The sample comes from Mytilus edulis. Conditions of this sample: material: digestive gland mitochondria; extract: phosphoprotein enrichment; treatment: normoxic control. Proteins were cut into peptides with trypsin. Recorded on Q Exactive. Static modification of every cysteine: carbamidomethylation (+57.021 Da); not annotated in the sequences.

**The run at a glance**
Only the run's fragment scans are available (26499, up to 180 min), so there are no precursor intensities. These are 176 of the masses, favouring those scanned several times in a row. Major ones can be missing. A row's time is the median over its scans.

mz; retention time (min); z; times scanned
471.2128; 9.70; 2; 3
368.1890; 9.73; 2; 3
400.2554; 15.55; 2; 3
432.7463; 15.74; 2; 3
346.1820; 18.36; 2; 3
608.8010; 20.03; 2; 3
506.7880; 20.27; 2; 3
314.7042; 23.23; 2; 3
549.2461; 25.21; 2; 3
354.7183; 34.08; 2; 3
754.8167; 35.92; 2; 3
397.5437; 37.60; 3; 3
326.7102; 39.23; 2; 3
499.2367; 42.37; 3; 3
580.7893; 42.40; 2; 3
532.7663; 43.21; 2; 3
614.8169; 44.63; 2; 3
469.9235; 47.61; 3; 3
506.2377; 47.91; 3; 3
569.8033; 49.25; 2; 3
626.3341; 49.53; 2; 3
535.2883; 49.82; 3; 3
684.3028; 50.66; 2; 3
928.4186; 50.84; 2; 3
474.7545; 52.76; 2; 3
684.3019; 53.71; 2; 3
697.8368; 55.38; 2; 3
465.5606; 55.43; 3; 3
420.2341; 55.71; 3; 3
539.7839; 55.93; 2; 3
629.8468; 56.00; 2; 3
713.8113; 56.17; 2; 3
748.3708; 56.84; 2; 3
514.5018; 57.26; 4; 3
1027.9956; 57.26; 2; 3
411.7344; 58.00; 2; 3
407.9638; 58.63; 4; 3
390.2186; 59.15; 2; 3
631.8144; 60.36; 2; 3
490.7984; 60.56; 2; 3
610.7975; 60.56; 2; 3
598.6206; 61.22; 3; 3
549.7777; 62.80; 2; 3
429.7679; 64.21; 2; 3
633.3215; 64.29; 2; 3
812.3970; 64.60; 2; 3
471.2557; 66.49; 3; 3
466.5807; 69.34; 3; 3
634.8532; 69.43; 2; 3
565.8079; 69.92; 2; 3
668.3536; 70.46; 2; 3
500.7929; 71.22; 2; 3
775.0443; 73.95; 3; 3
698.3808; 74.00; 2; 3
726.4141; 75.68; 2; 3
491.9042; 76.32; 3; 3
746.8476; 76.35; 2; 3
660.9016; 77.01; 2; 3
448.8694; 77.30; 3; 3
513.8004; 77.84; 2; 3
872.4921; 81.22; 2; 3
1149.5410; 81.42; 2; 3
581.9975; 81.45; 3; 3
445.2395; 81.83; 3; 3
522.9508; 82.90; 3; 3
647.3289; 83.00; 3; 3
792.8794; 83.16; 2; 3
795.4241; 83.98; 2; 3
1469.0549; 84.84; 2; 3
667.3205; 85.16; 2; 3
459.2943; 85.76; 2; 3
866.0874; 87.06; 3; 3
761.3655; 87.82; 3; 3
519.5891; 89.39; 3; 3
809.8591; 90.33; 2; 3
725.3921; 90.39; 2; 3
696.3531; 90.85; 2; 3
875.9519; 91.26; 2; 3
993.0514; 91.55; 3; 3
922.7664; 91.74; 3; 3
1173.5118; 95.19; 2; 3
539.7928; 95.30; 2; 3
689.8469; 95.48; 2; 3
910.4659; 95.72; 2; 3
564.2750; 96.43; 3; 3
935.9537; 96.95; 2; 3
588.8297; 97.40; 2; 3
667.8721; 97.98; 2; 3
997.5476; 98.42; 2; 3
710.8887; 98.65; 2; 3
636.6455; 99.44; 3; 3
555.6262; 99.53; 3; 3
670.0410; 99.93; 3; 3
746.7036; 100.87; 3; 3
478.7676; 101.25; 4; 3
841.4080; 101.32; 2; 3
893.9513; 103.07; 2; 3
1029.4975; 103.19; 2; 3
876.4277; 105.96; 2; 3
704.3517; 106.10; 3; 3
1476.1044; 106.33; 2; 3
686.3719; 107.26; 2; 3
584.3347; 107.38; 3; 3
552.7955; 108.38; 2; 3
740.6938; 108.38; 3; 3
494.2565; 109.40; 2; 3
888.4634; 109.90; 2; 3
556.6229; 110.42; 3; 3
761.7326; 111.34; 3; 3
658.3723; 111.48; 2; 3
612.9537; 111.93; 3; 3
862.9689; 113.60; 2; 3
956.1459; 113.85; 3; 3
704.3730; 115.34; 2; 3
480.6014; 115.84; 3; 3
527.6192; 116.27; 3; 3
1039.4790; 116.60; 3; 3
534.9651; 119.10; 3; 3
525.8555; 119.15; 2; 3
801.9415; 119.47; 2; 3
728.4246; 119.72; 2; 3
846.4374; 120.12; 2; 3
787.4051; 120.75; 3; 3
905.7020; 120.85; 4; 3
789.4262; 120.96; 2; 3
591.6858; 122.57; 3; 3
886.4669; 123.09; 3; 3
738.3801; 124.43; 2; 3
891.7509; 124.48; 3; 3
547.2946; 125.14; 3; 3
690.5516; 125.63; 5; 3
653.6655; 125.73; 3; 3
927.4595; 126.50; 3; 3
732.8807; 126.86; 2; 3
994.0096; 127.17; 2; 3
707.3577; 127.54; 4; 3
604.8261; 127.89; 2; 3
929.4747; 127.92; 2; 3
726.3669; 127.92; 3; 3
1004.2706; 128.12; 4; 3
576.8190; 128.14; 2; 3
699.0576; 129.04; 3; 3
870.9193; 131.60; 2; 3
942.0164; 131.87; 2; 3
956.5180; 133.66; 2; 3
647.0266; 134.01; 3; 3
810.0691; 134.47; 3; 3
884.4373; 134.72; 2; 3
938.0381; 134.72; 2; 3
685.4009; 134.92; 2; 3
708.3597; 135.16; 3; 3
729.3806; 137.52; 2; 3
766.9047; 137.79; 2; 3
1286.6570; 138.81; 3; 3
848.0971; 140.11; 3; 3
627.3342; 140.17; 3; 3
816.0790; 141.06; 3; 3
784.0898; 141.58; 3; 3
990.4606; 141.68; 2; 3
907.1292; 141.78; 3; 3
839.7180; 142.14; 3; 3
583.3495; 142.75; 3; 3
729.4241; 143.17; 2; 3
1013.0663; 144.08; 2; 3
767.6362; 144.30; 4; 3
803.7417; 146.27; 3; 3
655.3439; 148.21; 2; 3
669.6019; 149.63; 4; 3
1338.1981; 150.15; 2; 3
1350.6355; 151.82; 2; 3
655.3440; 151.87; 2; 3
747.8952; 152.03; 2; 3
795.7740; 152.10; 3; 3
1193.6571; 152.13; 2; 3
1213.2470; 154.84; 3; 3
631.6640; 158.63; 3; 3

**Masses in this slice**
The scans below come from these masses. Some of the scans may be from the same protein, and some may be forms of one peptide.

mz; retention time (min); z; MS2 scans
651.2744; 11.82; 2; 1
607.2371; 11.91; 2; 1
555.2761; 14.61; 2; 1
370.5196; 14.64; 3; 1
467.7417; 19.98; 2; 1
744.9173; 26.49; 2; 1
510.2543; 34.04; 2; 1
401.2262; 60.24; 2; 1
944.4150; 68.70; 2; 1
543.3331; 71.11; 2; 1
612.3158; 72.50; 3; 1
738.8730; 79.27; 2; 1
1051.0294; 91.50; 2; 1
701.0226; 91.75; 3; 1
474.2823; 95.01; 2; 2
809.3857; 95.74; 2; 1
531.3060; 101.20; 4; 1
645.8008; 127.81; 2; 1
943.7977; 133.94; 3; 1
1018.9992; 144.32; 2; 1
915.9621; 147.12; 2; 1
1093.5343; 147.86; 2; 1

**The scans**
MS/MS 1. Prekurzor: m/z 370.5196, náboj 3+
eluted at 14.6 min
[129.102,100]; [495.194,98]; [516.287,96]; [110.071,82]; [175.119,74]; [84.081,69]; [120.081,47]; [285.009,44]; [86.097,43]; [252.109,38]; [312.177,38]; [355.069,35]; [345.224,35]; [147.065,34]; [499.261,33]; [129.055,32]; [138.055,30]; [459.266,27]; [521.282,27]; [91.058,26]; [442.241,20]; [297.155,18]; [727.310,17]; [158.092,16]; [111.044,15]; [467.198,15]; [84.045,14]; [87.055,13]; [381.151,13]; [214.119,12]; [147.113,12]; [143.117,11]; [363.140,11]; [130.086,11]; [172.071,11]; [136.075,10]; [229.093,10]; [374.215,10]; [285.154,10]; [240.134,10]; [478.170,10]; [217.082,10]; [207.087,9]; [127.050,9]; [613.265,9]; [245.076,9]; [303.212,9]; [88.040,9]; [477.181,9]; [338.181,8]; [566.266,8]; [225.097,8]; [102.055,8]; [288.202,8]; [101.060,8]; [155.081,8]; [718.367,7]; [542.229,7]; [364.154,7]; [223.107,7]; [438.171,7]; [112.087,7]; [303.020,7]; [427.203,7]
Potential peptides: {"HNEGGVGNGLR": "99%"}
From: PPM1B (MEDL_4561, A0A8S3Q2U8)
Identified fragments: 175.119 y1 +R, 288.202 y2 +L, 345.224 y3 +G, 459.266 y4 +N, 516.287 y5 +G, 252.109 b2 +HN, 381.151 b3 +E, 438.171 b4 +G, 495.194 b5 +G, 158.092 y1-NH3, 442.241 y4-NH3, 499.261 y5-NH3, 363.140 b3-H2O, 477.181 b5-H2O, 478.170 b5-NH3, 467.198 a5, 172.071 int(GN), 214.119 int(GGV), 229.093 int(GNG), 285.154 int(NGL), 84.045 immonium E-H2O, 86.097 immonium L/I, 87.055 immonium N, 102.055 immonium E, 110.071 immonium H, 112.087 immonium R-NH3

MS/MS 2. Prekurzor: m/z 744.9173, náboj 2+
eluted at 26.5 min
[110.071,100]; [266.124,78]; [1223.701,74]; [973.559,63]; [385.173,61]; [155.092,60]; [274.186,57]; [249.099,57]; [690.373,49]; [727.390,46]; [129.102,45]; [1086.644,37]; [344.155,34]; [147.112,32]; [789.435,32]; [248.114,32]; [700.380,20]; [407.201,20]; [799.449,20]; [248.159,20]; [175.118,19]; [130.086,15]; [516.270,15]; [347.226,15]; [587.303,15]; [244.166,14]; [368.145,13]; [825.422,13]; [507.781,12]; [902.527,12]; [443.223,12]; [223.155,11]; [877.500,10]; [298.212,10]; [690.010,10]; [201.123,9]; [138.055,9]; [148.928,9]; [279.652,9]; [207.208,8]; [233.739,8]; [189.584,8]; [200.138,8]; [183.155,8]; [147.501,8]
Potential peptides: {"HQHIAIVSQQVTK": "99%"}
From: STXBP1 (MEDL_53419, A0A8S3UIT7)
Identified fragments: 147.112 y1 +K, 248.159 y2 +T, 347.226 y3 +V, 690.373 y6 +SQQ, 789.435 y7 +V, 902.527 y8 +I, 973.559 y9 +A, 1086.644 y10 +I, 1223.701 y11 +H, 266.124 b2 +HQ, 516.270 b4 +HI, 587.303 b5 +A, 700.380 b6 +I, 799.449 b7 +V, 507.781 b9 2+ +SQ, 129.102 y1-H2O, 130.086 y1-NH3, 248.114 b2-H2O, 249.099 b2-NH3, 385.173 b3-H2O, 201.123 int(VT), 298.212 int(IAI), 344.155 int(SQQ), 443.223 int(VSQQ), 110.071 immonium H

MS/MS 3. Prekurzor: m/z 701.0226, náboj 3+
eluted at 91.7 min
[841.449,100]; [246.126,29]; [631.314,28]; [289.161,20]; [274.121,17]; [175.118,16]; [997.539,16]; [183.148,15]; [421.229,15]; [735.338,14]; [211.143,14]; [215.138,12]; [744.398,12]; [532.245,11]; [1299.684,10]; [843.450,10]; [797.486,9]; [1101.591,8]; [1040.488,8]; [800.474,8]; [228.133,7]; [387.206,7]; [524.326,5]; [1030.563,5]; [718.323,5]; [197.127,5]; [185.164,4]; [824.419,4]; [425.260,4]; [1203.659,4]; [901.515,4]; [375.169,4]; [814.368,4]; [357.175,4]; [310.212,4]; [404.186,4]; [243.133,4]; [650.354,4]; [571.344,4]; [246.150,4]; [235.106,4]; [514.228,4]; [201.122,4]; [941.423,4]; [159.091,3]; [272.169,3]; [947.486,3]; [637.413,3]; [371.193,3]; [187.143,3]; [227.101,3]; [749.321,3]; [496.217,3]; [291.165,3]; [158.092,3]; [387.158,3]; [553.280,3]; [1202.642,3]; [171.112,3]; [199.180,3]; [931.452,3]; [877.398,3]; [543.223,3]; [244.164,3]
Potential peptides: {"CIITNM[Oxidation]QNLGVPIVQDGGR": "99%"}
From: STXBP1 (MEDL_53419, A0A8S3UIT7)
Identified fragments: 175.118 y1 +R, 289.161 y3 +GG, 404.186 y4 +D, 532.245 y5 +Q, 631.314 y6 +V, 744.398 y7 +I, 841.449 y8 +P, 421.229 y8 2+, 997.539 y10 +GV, 274.121 b2 +CI, 387.206 b3 +I, 749.321 b6 +TNM[Oxidation], 158.092 y1-NH3, 387.158 y4-NH3, 514.228 y5-H2O, 824.419 y8-NH3, 246.126 a2, 171.112 int(LG), 183.148 int(PI-CO), 187.143 int(IT-CO), 197.127 int(VP), 211.143 int(PI), 215.138 int(IT), 228.133 int(NL), 310.212 int(VPI)

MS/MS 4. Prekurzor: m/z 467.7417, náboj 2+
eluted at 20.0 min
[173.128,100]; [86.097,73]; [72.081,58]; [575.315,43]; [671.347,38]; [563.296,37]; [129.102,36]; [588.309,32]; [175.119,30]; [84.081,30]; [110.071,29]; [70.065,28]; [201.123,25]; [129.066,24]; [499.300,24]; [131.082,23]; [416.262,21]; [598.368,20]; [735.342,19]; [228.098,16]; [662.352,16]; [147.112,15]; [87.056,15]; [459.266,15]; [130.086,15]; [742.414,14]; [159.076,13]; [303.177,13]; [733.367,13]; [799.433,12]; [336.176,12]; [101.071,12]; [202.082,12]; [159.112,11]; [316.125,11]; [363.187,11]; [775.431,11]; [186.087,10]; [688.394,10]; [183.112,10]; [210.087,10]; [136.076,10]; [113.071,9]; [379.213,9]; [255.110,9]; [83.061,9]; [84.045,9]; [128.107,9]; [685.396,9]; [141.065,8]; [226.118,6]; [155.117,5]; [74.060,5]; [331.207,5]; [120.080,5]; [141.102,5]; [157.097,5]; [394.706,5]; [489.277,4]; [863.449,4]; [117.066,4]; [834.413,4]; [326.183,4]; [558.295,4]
Potential peptides: {"AGGSVM[Oxidation]IQR": "99%"}
From: PPM1B (MEDL_4561, A0A8S3Q2U8)
Identified fragments: 175.119 y1 +R, 303.177 y2 +Q, 416.262 y3 +I, 563.296 y4 +M[Oxidation], 129.066 b2 +AG, 186.087 b3 +G, 499.300 y4-CH4SO, 598.368 y5-CH4SO, 685.396 y6-CH4SO, 394.706 y7-H2O 2+, 255.110 b4-H2O, 101.071 a2, 202.082 int(GGS), 72.081 immonium V, 84.045 immonium Q-NH3, 86.097 immonium L/I

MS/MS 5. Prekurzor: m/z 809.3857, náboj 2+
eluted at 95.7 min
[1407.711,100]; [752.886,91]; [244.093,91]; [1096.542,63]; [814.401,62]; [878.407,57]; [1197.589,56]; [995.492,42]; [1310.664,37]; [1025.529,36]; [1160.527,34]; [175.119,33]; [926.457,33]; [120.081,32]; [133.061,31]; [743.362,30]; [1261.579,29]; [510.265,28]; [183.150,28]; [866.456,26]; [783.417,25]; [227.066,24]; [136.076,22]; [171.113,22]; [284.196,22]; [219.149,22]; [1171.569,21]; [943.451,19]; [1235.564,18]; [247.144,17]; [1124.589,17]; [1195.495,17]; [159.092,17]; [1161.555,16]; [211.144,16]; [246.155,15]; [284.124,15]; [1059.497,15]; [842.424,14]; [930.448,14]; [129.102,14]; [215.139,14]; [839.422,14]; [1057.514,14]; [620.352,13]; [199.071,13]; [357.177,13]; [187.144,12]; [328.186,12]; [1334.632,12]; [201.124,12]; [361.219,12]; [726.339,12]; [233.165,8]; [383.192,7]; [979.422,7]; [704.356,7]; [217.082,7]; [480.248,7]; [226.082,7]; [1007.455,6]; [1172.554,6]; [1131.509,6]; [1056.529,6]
Potential peptides: {"DQLTTEM[Oxidation]YNFIAR": "99%"}
From: ARHGAP44 (MEDL_34621, A0A8S3SK59)
Identified fragments: 175.119 y1 +R, 246.155 y2 +A, 620.352 y5 +NFI, 783.417 y6 +Y, 930.448 y7 +M[Oxidation], 1059.497 y8 +E, 1160.527 y9 +T, 1261.579 y10 +T, 244.093 b2 +DQ, 357.177 b3 +L, 866.456 y7-CH4SO, 995.492 y8-CH4SO, 1096.542 y9-CH4SO, 1197.589 y10-CH4SO, 1310.664 y11-CH4SO, 743.362 y12-NH3 2+, 226.082 b2-H2O, 227.066 b2-NH3, 120.081 immonium F, 136.076 immonium Y

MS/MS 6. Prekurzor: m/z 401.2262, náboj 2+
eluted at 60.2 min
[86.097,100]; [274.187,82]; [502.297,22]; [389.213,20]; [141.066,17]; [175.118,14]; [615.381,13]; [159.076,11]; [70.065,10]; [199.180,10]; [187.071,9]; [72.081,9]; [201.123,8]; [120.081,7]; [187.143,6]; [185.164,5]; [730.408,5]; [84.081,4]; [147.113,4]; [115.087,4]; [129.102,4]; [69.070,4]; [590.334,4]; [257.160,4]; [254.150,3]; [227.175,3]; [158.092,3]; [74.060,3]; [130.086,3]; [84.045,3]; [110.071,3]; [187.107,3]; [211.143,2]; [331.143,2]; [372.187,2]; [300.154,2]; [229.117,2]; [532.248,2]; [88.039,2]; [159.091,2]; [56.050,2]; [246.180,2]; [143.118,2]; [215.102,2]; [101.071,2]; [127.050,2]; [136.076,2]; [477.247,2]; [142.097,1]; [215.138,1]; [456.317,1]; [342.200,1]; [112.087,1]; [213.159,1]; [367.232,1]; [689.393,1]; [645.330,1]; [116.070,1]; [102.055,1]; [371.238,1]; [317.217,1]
Potential peptides: {"ADIIDVR": "99%"}
From: Pleckstrin homology domain-containing family A member 1 (MEDL_1645, A0A8S3PTU4)
Identified fragments: 175.118 y1 +R, 274.187 y2 +V, 389.213 y3 +D, 502.297 y4 +I, 615.381 y5 +I, 730.408 y6 +D, 187.071 b2 +AD, 300.154 b3 +I, 158.092 y1-NH3, 257.160 y2-NH3, 372.187 y3-NH3, 159.076 a2, 187.107 int(DV-CO), 199.180 int(II-CO), 201.123 int(DI-CO), 215.102 int(DV), 227.175 int(II), 229.117 int(DI), 342.200 int(DII), 72.081 immonium V, 86.097 immonium L/I, 88.039 immonium D, 112.087 immonium R-NH3

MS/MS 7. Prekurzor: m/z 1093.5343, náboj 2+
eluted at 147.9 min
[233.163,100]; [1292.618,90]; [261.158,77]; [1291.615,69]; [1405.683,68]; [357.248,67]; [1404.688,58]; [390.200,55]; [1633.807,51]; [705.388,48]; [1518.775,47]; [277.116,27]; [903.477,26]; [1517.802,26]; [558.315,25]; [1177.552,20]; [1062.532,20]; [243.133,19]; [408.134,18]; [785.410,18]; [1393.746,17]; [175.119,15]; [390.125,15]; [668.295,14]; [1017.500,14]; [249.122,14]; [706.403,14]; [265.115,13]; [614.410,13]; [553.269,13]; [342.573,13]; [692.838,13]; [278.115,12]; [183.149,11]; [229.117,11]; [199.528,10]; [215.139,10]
Potential peptides: {"LFEYDLLNDDEIFSNPLK as its M+1 isotope": "70%"}
From: Acyl-coenzyme A oxidase (MEDL_16056, A0A8S3R3Q8), if the peptide is right
Identified fragments: 357.248 y3 +PLK, 558.315 y5 +SN, 705.388 y6 +F, 1062.532 y9 +DEI, 1177.552 y10 +D, 1291.615 y11 +N, 1404.688 y12 +L, 1517.802 y13 +L, 261.158 b2 +LF, 390.200 b3 +E, 553.269 b4 +Y, 668.295 b5 +D, 233.163 a2, 215.139 int(EI-CO), 229.117 int(DL), 243.133 int(EI), 249.122 int(FE-CO), 277.116 int(FE), 1292.618 y11 isotope, 1405.683 y12 isotope

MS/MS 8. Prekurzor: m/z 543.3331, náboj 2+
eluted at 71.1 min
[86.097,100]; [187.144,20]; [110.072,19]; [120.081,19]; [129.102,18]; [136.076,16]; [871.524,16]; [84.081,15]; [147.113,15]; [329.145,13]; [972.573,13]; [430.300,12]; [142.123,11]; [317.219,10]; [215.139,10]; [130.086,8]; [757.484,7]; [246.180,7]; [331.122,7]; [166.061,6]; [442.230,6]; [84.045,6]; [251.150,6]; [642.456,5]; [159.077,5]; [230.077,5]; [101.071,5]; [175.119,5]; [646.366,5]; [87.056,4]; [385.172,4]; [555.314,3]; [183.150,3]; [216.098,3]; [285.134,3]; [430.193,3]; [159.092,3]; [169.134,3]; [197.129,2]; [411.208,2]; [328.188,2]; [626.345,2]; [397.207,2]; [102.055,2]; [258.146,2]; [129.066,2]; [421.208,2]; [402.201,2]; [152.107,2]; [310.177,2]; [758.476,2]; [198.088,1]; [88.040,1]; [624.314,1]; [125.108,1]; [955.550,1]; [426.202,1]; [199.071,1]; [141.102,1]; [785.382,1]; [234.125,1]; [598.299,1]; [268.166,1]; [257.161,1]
Potential peptides: {"ITNDVILAVK": "99%"}
From: STXBP1 (MEDL_53419, A0A8S3UIT7)
Identified fragments: 147.113 y1 +K, 246.180 y2 +V, 317.219 y3 +A, 430.300 y4 +L, 642.456 y6 +VI, 757.484 y7 +D, 871.524 y8 +N, 972.573 y9 +T, 215.139 b2 +IT, 129.102 y1-H2O, 130.086 y1-NH3, 955.550 y9-NH3, 197.129 b2-H2O, 426.202 b4-H2O, 187.144 a2, 198.088 int(TN-H2O), 216.098 int(TN), 230.077 int(ND), 328.188 int(DVI), 329.145 int(NDV), 331.122 int(TND), 430.193 int(TNDV), 442.230 int(NDVI), 84.081 immonium K-NH3, 86.097 immonium L/I, 87.056 immonium N, 88.040 immonium D

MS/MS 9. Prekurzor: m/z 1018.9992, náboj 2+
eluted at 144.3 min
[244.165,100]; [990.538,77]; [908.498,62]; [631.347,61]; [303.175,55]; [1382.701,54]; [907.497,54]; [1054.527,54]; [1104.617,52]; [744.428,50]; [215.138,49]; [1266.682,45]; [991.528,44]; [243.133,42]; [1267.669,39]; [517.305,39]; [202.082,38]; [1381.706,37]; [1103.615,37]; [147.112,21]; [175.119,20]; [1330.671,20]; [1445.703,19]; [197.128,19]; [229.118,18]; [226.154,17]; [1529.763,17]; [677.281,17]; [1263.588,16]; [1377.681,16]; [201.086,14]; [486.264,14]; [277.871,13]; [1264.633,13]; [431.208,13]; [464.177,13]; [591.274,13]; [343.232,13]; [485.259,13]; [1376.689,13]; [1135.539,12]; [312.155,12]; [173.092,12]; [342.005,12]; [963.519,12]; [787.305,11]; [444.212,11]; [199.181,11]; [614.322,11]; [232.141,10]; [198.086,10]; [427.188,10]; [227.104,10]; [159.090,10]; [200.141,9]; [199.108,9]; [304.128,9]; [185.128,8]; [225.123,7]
Potential peptides: {"EISNFDYLM[Oxidation]YLNTIAGR as its M+1 isotope": "99%"}
From: NBEA (MEDL_22184, A0A8S3RF46)
Identified fragments: 175.119 y1 +R, 232.141 y2 +G, 303.175 y3 +A, 517.305 y5 +TI, 631.347 y6 +N, 744.428 y7 +L, 907.497 y8 +Y, 1054.527 y9 +M[Oxidation], 1330.671 y11 +YL, 1445.703 y12 +D, 243.133 b2 +EI, 444.212 b4 +SN, 591.274 b5 +F, 614.322 y6-NH3, 990.538 y9-CH4SO, 1103.615 y10-CH4SO, 1266.682 y11-CH4SO, 1381.706 y12-CH4SO, 225.123 b2-H2O, 312.155 b3-H2O, 427.188 b4-NH3, 215.138 a2, 464.177 int(SNFD), 908.498 y8 isotope, 1104.617 y10-CH4SO isotope, 1382.701 y12-CH4SO isotope

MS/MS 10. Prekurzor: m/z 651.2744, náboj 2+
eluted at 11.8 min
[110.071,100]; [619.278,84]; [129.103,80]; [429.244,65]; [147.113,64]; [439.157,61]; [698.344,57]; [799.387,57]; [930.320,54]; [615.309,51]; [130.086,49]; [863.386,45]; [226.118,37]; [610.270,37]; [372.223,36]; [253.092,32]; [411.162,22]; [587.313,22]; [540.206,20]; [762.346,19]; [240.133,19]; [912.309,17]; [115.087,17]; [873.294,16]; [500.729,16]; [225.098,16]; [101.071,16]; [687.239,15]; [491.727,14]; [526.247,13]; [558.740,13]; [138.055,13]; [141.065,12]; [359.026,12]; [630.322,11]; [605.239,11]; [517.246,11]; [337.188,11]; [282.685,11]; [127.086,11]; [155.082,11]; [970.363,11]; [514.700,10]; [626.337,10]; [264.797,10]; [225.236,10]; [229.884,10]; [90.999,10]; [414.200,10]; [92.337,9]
Potential peptides: {"ADDHTM[Oxidation]GEGPQK": "99%"}
From: STXBP1 (MEDL_53419, A0A8S3UIT7)
Identified fragments: 147.113 y1 +K, 372.223 y3 +PQ, 429.244 y4 +G, 615.309 y6 +GE, 762.346 y7 +M[Oxidation], 863.386 y8 +T, 500.729 y9 2+ +H, 439.157 b4, 540.206 b5 +T, 687.239 b6 +M[Oxidation], 873.294 b8 +GE, 930.320 b9 +G, 129.103 y1-H2O, 130.086 y1-NH3, 698.344 y7-CH4SO, 799.387 y8-CH4SO, 491.727 y9-H2O 2+, 912.309 b9-H2O, 411.162 a4, 619.278 precursor-CH4SO 2+, 127.086 int(GP-CO), 155.082 int(GP), 225.098 int(DH-CO), 226.118 int(PQ), 253.092 int(DH), 101.071 immonium Q, 110.071 immonium H

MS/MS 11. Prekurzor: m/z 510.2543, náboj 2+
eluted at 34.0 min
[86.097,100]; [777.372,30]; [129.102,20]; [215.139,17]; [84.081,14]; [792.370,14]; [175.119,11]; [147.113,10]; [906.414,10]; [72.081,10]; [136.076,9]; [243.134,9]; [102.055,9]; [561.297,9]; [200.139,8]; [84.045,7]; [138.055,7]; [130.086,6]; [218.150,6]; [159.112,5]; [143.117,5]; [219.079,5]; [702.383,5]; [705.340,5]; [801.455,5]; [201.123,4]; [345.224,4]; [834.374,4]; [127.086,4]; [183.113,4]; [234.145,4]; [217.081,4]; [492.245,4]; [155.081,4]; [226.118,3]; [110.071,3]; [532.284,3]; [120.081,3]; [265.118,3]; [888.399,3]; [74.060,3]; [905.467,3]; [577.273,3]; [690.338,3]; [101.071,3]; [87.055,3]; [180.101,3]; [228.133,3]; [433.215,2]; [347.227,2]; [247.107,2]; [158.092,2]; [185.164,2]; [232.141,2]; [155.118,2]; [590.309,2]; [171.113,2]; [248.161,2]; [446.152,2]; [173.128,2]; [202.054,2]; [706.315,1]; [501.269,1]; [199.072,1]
Potential peptides: {"GGISDENLSK": "99%"}
From: a variant or close relative of STXBP1 (MEDL_53419, A0A8S3UIT7)
Identified fragments: 147.113 y1 +K, 234.145 y2 +S, 347.227 y3 +L, 590.309 y5 +EN, 705.340 y6 +D, 792.370 y7 +S, 228.133 b3 +GGI, 129.102 y1-H2O, 130.086 y1-NH3, 87.055 a2, 200.139 a3, 446.152 int(SDEN), 84.045 immonium E-H2O, 84.081 immonium K-NH3, 86.097 immonium L/I, 102.055 immonium E

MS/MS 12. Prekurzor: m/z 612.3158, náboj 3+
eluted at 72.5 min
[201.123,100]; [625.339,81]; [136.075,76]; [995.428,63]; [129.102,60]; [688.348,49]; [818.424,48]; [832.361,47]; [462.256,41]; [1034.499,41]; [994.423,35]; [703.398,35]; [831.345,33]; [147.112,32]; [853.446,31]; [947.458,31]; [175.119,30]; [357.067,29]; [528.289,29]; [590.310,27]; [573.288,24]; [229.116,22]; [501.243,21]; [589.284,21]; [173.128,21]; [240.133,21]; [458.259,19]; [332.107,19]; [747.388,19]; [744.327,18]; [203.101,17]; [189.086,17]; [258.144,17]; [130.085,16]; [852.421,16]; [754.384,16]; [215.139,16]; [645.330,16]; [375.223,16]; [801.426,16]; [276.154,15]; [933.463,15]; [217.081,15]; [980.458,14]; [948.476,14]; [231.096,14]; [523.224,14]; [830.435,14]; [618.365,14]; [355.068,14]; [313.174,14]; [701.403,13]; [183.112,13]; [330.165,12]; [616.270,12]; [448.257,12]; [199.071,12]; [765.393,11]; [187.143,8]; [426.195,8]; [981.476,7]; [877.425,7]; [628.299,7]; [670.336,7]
Potential peptides: {"TEKTEVLSEDLQSVEK": "99%"}
From: ARHGAP44 (MEDL_34621, A0A8S3SK59)
Identified fragments: 147.112 y1 +K, 276.154 y2 +E, 375.223 y3 +V, 462.256 y4 +S, 590.310 y5 +Q, 703.398 y6 +L, 818.424 y7 +D, 947.458 y8 +E, 1034.499 y9 +S, 231.096 b2 +TE, 589.284 b5 +KTE, 688.348 b6 +V, 801.426 b7 +L, 129.102 y1-H2O, 130.085 y1-NH3, 258.144 y2-H2O, 573.288 y5-NH3, 670.336 b6-H2O, 203.101 a2, 330.165 int(TEV), 332.107 int(SED), 458.259 int(KTEV)
Further peaks fit a co-eluting peptide: LKDFHNLLVEPPQQR [z=3] - 175.119 y1, 528.289 y4, 625.339 y5, 754.384 y6, 853.446 y7

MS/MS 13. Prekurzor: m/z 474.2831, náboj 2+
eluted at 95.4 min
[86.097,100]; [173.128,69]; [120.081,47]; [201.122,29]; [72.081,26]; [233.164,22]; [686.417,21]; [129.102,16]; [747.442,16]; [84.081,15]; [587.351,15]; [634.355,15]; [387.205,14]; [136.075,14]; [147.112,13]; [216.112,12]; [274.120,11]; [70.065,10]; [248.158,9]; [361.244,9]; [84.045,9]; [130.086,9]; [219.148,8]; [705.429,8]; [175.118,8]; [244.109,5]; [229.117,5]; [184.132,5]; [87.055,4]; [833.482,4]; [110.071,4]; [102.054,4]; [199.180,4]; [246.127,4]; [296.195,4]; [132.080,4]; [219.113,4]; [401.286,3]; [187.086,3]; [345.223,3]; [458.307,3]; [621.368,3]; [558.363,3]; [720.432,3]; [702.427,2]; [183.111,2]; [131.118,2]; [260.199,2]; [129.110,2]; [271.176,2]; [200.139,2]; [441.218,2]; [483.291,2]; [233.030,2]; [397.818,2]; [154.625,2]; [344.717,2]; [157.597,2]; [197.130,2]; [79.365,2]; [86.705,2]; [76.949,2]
Potential peptides: {"TVLLCTIK": "75%"}
From: BTB domain-containing protein (MEDL_25831, A0A8S3RYB0), if the peptide is right
Identified fragments: 147.112 y1 +K, 260.199 y2 +I, 361.244 y3 +T, 634.355 y5 +LC, 747.442 y6 +L, 201.122 b2 +TV, 129.102 y1-H2O, 130.086 y1-NH3, 183.111 b2-H2O, 296.195 b3-H2O, 173.128 a2, 246.127 int(LC-CO), 274.120 int(LC), 387.205 int(LLC), 72.081 immonium V, 84.081 immonium K-NH3, 86.097 immonium L/I

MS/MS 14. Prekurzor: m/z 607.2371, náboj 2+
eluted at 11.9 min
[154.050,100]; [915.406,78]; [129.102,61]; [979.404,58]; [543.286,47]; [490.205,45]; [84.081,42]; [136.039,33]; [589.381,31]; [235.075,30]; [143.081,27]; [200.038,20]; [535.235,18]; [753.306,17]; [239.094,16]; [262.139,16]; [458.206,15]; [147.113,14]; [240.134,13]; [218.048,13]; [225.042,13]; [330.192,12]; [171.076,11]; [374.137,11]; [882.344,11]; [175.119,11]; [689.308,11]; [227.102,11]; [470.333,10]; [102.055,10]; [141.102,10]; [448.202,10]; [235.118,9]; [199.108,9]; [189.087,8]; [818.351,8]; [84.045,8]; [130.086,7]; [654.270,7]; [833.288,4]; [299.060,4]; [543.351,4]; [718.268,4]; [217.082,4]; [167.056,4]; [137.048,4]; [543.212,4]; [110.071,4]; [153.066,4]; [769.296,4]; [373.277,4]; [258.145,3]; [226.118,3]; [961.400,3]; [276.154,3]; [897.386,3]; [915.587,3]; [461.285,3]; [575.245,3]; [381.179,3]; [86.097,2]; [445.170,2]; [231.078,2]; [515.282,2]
Potential peptides: {"SM[Oxidation]PEM[Oxidation]ASGEDK": "99%"}
From: PPM1B (MEDL_4561, A0A8S3Q2U8)
Identified fragments: 147.113 y1 +K, 262.139 y2 +D, 448.202 y4 +GE, 535.235 y5 +S, 753.306 y7 +M[Oxidation]A, 882.344 y8 +E, 979.404 y9 +P, 490.205 y9 2+, 235.075 b2 +SM[Oxidation], 129.102 y1-H2O, 130.086 y1-NH3, 689.308 y7-CH4SO, 818.351 y8-CH4SO, 915.406 y9-CH4SO, 961.400 y9-H2O, 458.206 y9-CH4SO 2+, 171.076 b2-CH4SO, 374.137 int(M[Oxidation]PE), 84.045 immonium E-H2O, 84.081 immonium K-NH3, 102.055 immonium E

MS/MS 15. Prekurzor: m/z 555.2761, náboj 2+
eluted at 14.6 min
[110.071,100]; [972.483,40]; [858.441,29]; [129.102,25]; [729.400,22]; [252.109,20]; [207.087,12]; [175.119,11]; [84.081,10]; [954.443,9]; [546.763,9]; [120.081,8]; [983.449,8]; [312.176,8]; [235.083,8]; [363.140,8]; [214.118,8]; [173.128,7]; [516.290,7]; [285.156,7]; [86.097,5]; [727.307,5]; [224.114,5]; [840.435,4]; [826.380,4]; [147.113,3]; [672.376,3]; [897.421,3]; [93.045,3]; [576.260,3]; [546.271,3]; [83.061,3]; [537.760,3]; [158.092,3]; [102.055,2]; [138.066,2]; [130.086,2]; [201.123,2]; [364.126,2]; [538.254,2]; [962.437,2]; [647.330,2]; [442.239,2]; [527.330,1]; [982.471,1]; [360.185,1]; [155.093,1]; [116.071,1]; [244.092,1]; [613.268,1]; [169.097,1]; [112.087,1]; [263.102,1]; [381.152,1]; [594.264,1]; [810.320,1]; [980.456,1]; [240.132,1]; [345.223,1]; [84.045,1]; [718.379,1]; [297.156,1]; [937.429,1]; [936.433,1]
The same neutral mass as scan 1, at another charge and at about the same time. Shared peaks include scan 1's b2, b3, y1, y3 and y5.
Potential peptides: {"HNEGGVGNGLR": "99%"}
From: PPM1B (MEDL_4561, A0A8S3Q2U8)
Identified fragments: 175.119 y1 +R, 345.223 y3 +GL, 516.290 y5 +GN, 672.376 y7 +GV, 729.400 y8 +G, 858.441 y9 +E, 972.483 y10 +N, 252.109 b2 +HN, 381.152 b3 +E, 594.264 b6 +GGV, 158.092 y1-NH3, 442.239 y4-NH3, 840.435 y9-H2O, 235.083 b2-NH3, 363.140 b3-H2O, 364.126 b3-NH3, 576.260 b6-H2O, 224.114 a2, 546.271 precursor-H2O 2+, 546.763 precursor-NH3 2+, 214.118 int(GGV), 244.092 int(NE), 285.156 int(NGL), 84.045 immonium E-H2O, 86.097 immonium L/I, 102.055 immonium E, 110.071 immonium H, 112.087 immonium R-NH3

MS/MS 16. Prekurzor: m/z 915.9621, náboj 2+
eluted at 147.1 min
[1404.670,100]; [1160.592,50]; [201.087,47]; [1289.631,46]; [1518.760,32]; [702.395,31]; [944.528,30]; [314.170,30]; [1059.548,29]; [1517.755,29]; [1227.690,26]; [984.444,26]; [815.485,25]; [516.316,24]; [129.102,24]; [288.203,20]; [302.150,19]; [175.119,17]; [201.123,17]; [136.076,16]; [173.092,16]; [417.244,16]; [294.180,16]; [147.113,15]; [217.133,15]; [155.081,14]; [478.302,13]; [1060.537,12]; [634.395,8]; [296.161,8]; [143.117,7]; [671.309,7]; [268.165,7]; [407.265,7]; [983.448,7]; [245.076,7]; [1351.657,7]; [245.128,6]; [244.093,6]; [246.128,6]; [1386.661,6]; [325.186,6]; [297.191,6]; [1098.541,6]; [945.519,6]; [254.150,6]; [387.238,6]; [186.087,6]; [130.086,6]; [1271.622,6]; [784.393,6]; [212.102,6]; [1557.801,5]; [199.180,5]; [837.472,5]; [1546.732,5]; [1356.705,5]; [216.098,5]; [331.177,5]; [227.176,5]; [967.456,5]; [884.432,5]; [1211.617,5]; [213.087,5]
Potential peptides: {"EALLDETDELWVELR": "99%"}
From: STXBP1 (MEDL_53419, A0A8S3UIT7)
Identified fragments: 175.119 y1 +R, 288.203 y2 +L, 417.244 y3 +E, 516.316 y4 +V, 702.395 y5 +W, 815.485 y6 +L, 944.528 y7 +E, 1059.548 y8 +D, 1160.592 y9 +T, 1289.631 y10 +E, 1404.670 y11 +D, 1517.755 y12 +L, 201.087 b2 +EA, 314.170 b3 +L, 1271.622 y10-H2O, 1386.661 y11-H2O, 296.161 b3-H2O, 173.092 a2, 199.180 int(LL-CO), 227.176 int(LL), 245.076 int(DE), 1518.760 y12 isotope

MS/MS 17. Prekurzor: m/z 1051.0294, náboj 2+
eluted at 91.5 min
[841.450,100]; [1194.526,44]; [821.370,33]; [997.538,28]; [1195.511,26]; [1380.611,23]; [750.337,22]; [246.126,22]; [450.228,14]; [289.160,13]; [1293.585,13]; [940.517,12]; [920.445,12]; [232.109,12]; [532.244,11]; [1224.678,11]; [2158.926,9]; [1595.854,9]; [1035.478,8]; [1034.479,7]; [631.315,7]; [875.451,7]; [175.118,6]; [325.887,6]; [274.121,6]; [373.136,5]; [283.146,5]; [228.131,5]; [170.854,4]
The same neutral mass as scan 3, in a different charge state and at about the same time. Shared peaks include scan 3's b2, y1, y3, y5, y6, y8 and y10.
Potential peptides: {"CIITNM[Oxidation]QNLGVPIVQDGGR": "99%"}
From: STXBP1 (MEDL_53419, A0A8S3UIT7)
Identified fragments: 175.118 y1 +R, 289.160 y3 +GG, 532.244 y5 +QD, 631.315 y6 +V, 841.450 y8 +PI, 940.517 y9 +V, 997.538 y10 +G, 274.121 b2 +CI, 246.126 a2, 228.131 int(NL)

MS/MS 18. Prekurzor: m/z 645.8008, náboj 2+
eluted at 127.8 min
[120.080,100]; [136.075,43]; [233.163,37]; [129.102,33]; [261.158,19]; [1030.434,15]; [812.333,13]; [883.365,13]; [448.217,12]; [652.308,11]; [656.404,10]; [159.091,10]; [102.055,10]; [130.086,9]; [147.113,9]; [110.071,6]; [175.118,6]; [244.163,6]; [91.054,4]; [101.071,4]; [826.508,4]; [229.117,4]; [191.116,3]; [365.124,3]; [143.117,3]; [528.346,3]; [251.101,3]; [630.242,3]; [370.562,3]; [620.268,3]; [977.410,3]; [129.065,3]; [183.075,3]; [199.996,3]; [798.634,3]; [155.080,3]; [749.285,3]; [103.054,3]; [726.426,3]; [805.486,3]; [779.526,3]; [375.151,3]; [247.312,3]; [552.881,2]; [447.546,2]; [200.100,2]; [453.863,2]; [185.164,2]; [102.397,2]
Potential peptides: {"FLFACGFWDK": "99%"}
From: NBEA (MEDL_22184, A0A8S3RF46)
Identified fragments: 147.113 y1 +K, 448.217 y3 +WD, 652.308 y5 +GF, 812.333 y6 +C, 883.365 y7 +A, 1030.434 y8 +F, 261.158 b2 +FL, 129.102 y1-H2O, 130.086 y1-NH3, 233.163 a2, 365.124 int(CGF), 120.080 immonium F, 159.091 immonium W

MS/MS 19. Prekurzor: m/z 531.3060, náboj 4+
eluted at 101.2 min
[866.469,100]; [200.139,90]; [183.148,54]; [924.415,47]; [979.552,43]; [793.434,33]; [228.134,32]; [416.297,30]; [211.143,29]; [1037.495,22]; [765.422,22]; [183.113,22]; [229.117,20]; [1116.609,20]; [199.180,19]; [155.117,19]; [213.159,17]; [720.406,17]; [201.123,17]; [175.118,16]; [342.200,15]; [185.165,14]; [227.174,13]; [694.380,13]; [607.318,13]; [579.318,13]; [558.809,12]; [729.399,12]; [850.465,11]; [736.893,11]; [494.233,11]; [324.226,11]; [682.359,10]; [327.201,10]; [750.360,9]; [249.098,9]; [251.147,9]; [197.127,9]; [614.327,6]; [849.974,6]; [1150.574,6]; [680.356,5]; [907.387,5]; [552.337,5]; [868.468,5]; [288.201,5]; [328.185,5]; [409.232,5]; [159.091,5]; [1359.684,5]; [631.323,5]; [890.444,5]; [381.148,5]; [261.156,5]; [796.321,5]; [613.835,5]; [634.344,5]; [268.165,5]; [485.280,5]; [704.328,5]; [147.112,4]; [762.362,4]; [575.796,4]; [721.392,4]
Potential peptides: {"NIVPILLDQHITAYDKIR": "99%"}
From: STXBP1 (MEDL_53419, A0A8S3UIT7)
Identified fragments: 175.118 y1 +R, 288.201 y2 +I, 416.297 y3 +K, 694.380 y5 +YD, 765.422 y6 +A, 866.469 y7 +T, 979.552 y8 +I, 1116.609 y9 +H, 558.809 y9 2+, 1359.684 y11 +DQ, 680.356 y11 2+, 736.893 y12 2+ +L, 793.434 y13 2+ +L, 849.974 y14 2+ +I, 228.134 b2 +NI, 327.201 b3 +V, 613.835 y10-H2O 2+, 614.327 y10-NH3 2+, 200.139 a2, 183.148 int(PI-CO), 185.165 int(IV-CO), 197.127 int(VP), 199.180 int(IL-CO), 211.143 int(PI), 213.159 int(IV), 227.174 int(IL), 251.147 int(HI), 324.226 int(PIL), 381.148 int(DQH), 494.233 int(LDQH), 552.337 int(PILLD)
Further peaks fit a co-eluting peptide: LDLVIIGYGDRDNK [z=3] - 147.112 y1, 229.117 b2, 261.156 y2, 342.200 b3, 704.328 y6, 924.415 y8, 1037.495 y9, 1150.574 y10

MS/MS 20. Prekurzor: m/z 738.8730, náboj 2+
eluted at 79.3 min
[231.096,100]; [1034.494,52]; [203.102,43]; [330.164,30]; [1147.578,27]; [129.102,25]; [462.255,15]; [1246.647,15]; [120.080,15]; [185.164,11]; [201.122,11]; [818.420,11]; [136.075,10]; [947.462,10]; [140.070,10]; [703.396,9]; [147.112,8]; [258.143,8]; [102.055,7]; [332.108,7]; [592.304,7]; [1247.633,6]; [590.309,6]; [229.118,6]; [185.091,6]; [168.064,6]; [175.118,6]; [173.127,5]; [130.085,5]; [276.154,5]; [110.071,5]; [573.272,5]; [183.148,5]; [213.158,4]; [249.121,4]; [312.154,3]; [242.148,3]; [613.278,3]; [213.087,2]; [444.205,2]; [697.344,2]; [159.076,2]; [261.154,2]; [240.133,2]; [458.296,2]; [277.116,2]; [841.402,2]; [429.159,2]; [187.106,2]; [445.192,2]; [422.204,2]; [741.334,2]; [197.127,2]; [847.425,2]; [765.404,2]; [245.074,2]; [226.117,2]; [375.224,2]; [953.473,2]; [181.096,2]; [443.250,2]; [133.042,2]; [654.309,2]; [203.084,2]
Compared with scan 12, the neutral mass is about 358.19 Da lighter. The peaks in common include that scan's y2, y3, y4, y5, y6, y7, y8 and y9.
Potential peptides: {"TEVLSEDLQSVEK": "99%"}
From: ARHGAP44 (MEDL_34621, A0A8S3SK59)
Identified fragments: 147.112 y1 +K, 276.154 y2 +E, 375.224 y3 +V, 462.255 y4 +S, 590.309 y5 +Q, 703.396 y6 +L, 818.420 y7 +D, 947.462 y8 +E, 1034.494 y9 +S, 1147.578 y10 +L, 1246.647 y11 +V, 231.096 b2 +TE, 330.164 b3 +V, 443.250 b4 +L, 129.102 y1-H2O, 130.085 y1-NH3, 258.143 y2-H2O, 213.087 b2-H2O, 312.154 b3-H2O, 203.102 a2, 173.127 int(LS-CO), 185.164 int(VL-CO), 187.106 int(SV), 201.122 int(LS), 213.158 int(VL), 229.118 int(EV), 242.148 int(LQ), 245.074 int(ED), 332.108 int(SED), 444.205 int(DLQS), 445.192 int(LSED), 102.055 immonium E

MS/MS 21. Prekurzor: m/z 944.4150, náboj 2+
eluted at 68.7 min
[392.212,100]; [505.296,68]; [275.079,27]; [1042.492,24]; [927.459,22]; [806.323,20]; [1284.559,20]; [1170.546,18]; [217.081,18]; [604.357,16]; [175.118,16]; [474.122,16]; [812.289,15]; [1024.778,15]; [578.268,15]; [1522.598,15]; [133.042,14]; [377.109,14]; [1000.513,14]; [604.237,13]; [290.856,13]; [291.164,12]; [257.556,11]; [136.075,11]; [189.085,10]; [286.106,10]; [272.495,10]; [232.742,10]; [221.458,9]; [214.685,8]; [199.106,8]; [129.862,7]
Potential peptides: {"SECNLNQDCYVITGSK": "99%"}
From: NBEA (MEDL_22184, A0A8S3RF46)
Identified fragments: 291.164 y3 +GSK, 392.212 y4 +T, 505.296 y5 +I, 604.357 y6 +V, 927.459 y8 +CY, 1042.492 y9 +D, 1170.546 y10 +Q, 217.081 b2 +SE, 377.109 b3 +C, 604.237 b5 +NL, 474.122 b4-NH3, 189.085 a2, 275.079 int(CN), 133.042 immonium C(cam), 136.075 immonium Y

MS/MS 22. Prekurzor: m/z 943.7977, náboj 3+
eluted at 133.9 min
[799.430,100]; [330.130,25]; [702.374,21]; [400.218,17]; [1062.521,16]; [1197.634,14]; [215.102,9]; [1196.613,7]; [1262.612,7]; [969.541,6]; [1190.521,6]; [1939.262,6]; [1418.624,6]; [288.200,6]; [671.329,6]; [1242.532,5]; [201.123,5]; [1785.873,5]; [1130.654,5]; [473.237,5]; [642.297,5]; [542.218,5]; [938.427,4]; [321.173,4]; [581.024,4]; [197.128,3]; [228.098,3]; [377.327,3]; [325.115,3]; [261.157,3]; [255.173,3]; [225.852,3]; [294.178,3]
Potential peptides: {"DVDLPYVM[Oxidation]HTISEDIDGLPPGGGLSSK as its M+1 isotope": "85%"}
From: PPM1B (MEDL_4561, A0A8S3Q2U8)
Identified fragments: 321.173 y3 +SSK, 702.374 y8, 799.430 y9 +P, 400.218 y9 2+, 969.541 y11 +GL, 1197.634 y13 +ID, 215.102 b2 +DV, 330.130 b3 +D, 201.123 int(IS)

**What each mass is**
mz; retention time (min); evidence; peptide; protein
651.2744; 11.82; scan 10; ADDHTM[Oxidation]GEGPQK; STXBP1 (A0A8S3UIT7)
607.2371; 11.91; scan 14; SM[Oxidation]PEM[Oxidation]ASGEDK; PPM1B (A0A8S3Q2U8)
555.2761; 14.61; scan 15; HNEGGVGNGLR; PPM1B (A0A8S3Q2U8)
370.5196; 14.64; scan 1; HNEGGVGNGLR; PPM1B (A0A8S3Q2U8)
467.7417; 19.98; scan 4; AGGSVM[Oxidation]IQR; PPM1B (A0A8S3Q2U8)
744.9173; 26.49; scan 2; HQHIAIVSQQVTK; STXBP1 (A0A8S3UIT7)
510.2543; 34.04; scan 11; GGISDENLSK; a variant or close relative of STXBP1 (A0A8S3UIT7)
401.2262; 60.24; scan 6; ADIIDVR; Pleckstrin homology domain-containing family A member 1 (A0A8S3PTU4)
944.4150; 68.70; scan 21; SECNLNQDCYVITGSK; NBEA (A0A8S3RF46)
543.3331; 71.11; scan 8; ITNDVILAVK; STXBP1 (A0A8S3UIT7)
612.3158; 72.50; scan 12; TEKTEVLSEDLQSVEK; ARHGAP44 (A0A8S3SK59)
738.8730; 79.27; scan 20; TEVLSEDLQSVEK; ARHGAP44 (A0A8S3SK59)
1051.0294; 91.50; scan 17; CIITNM[Oxidation]QNLGVPIVQDGGR; STXBP1 (A0A8S3UIT7)
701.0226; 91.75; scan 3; CIITNM[Oxidation]QNLGVPIVQDGGR; STXBP1 (A0A8S3UIT7)
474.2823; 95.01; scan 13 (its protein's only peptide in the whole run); TVLLCTIK (uncertain); BTB domain-containing protein (A0A8S3RYB0), if the peptide is right (rests on one peptide)
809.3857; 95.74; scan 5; DQLTTEM[Oxidation]YNFIAR; ARHGAP44 (A0A8S3SK59)
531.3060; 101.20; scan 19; NIVPILLDQHITAYDKIR; STXBP1 (A0A8S3UIT7)
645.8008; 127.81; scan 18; FLFACGFWDK; NBEA (A0A8S3RF46)
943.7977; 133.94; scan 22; DVDLPYVM[Oxidation]HTISEDIDGLPPGGGLSSK as its M+1 isotope; PPM1B (A0A8S3Q2U8)
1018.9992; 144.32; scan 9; EISNFDYLM[Oxidation]YLNTIAGR as its M+1 isotope; NBEA (A0A8S3RF46)
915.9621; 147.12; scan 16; EALLDETDELWVELR; STXBP1 (A0A8S3UIT7)
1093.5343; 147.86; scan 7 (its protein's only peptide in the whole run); LFEYDLLNDDEIFSNPLK as its M+1 isotope (uncertain); Acyl-coenzyme A oxidase (A0A8S3R3Q8), if the peptide is right (rests on one peptide)

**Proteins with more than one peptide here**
- Scans 1, 4, 14, 15 and 22: 4 peptides of PPM1B (MEDL_4561, A0A8S3Q2U8). These scans cover residues 13-23, 121-131, 185-193 and 334-360 of its 383 residues.
- Scans 2, 3, 8, 10, 11, 16, 17 and 19: 7 peptides of STXBP1 (MEDL_53419, A0A8S3UIT7) or of its close relatives.
- Scans 5, 12 and 20: 3 peptides of ARHGAP44 (MEDL_34621, A0A8S3SK59). These scans cover residues 25-40 and 201-213 of its 881 residues.
- Scans 9, 18 and 21: 3 peptides of NBEA (MEDL_22184, A0A8S3RF46). These scans cover residues 63-79, 460-469 and 498-513 of its 715 residues.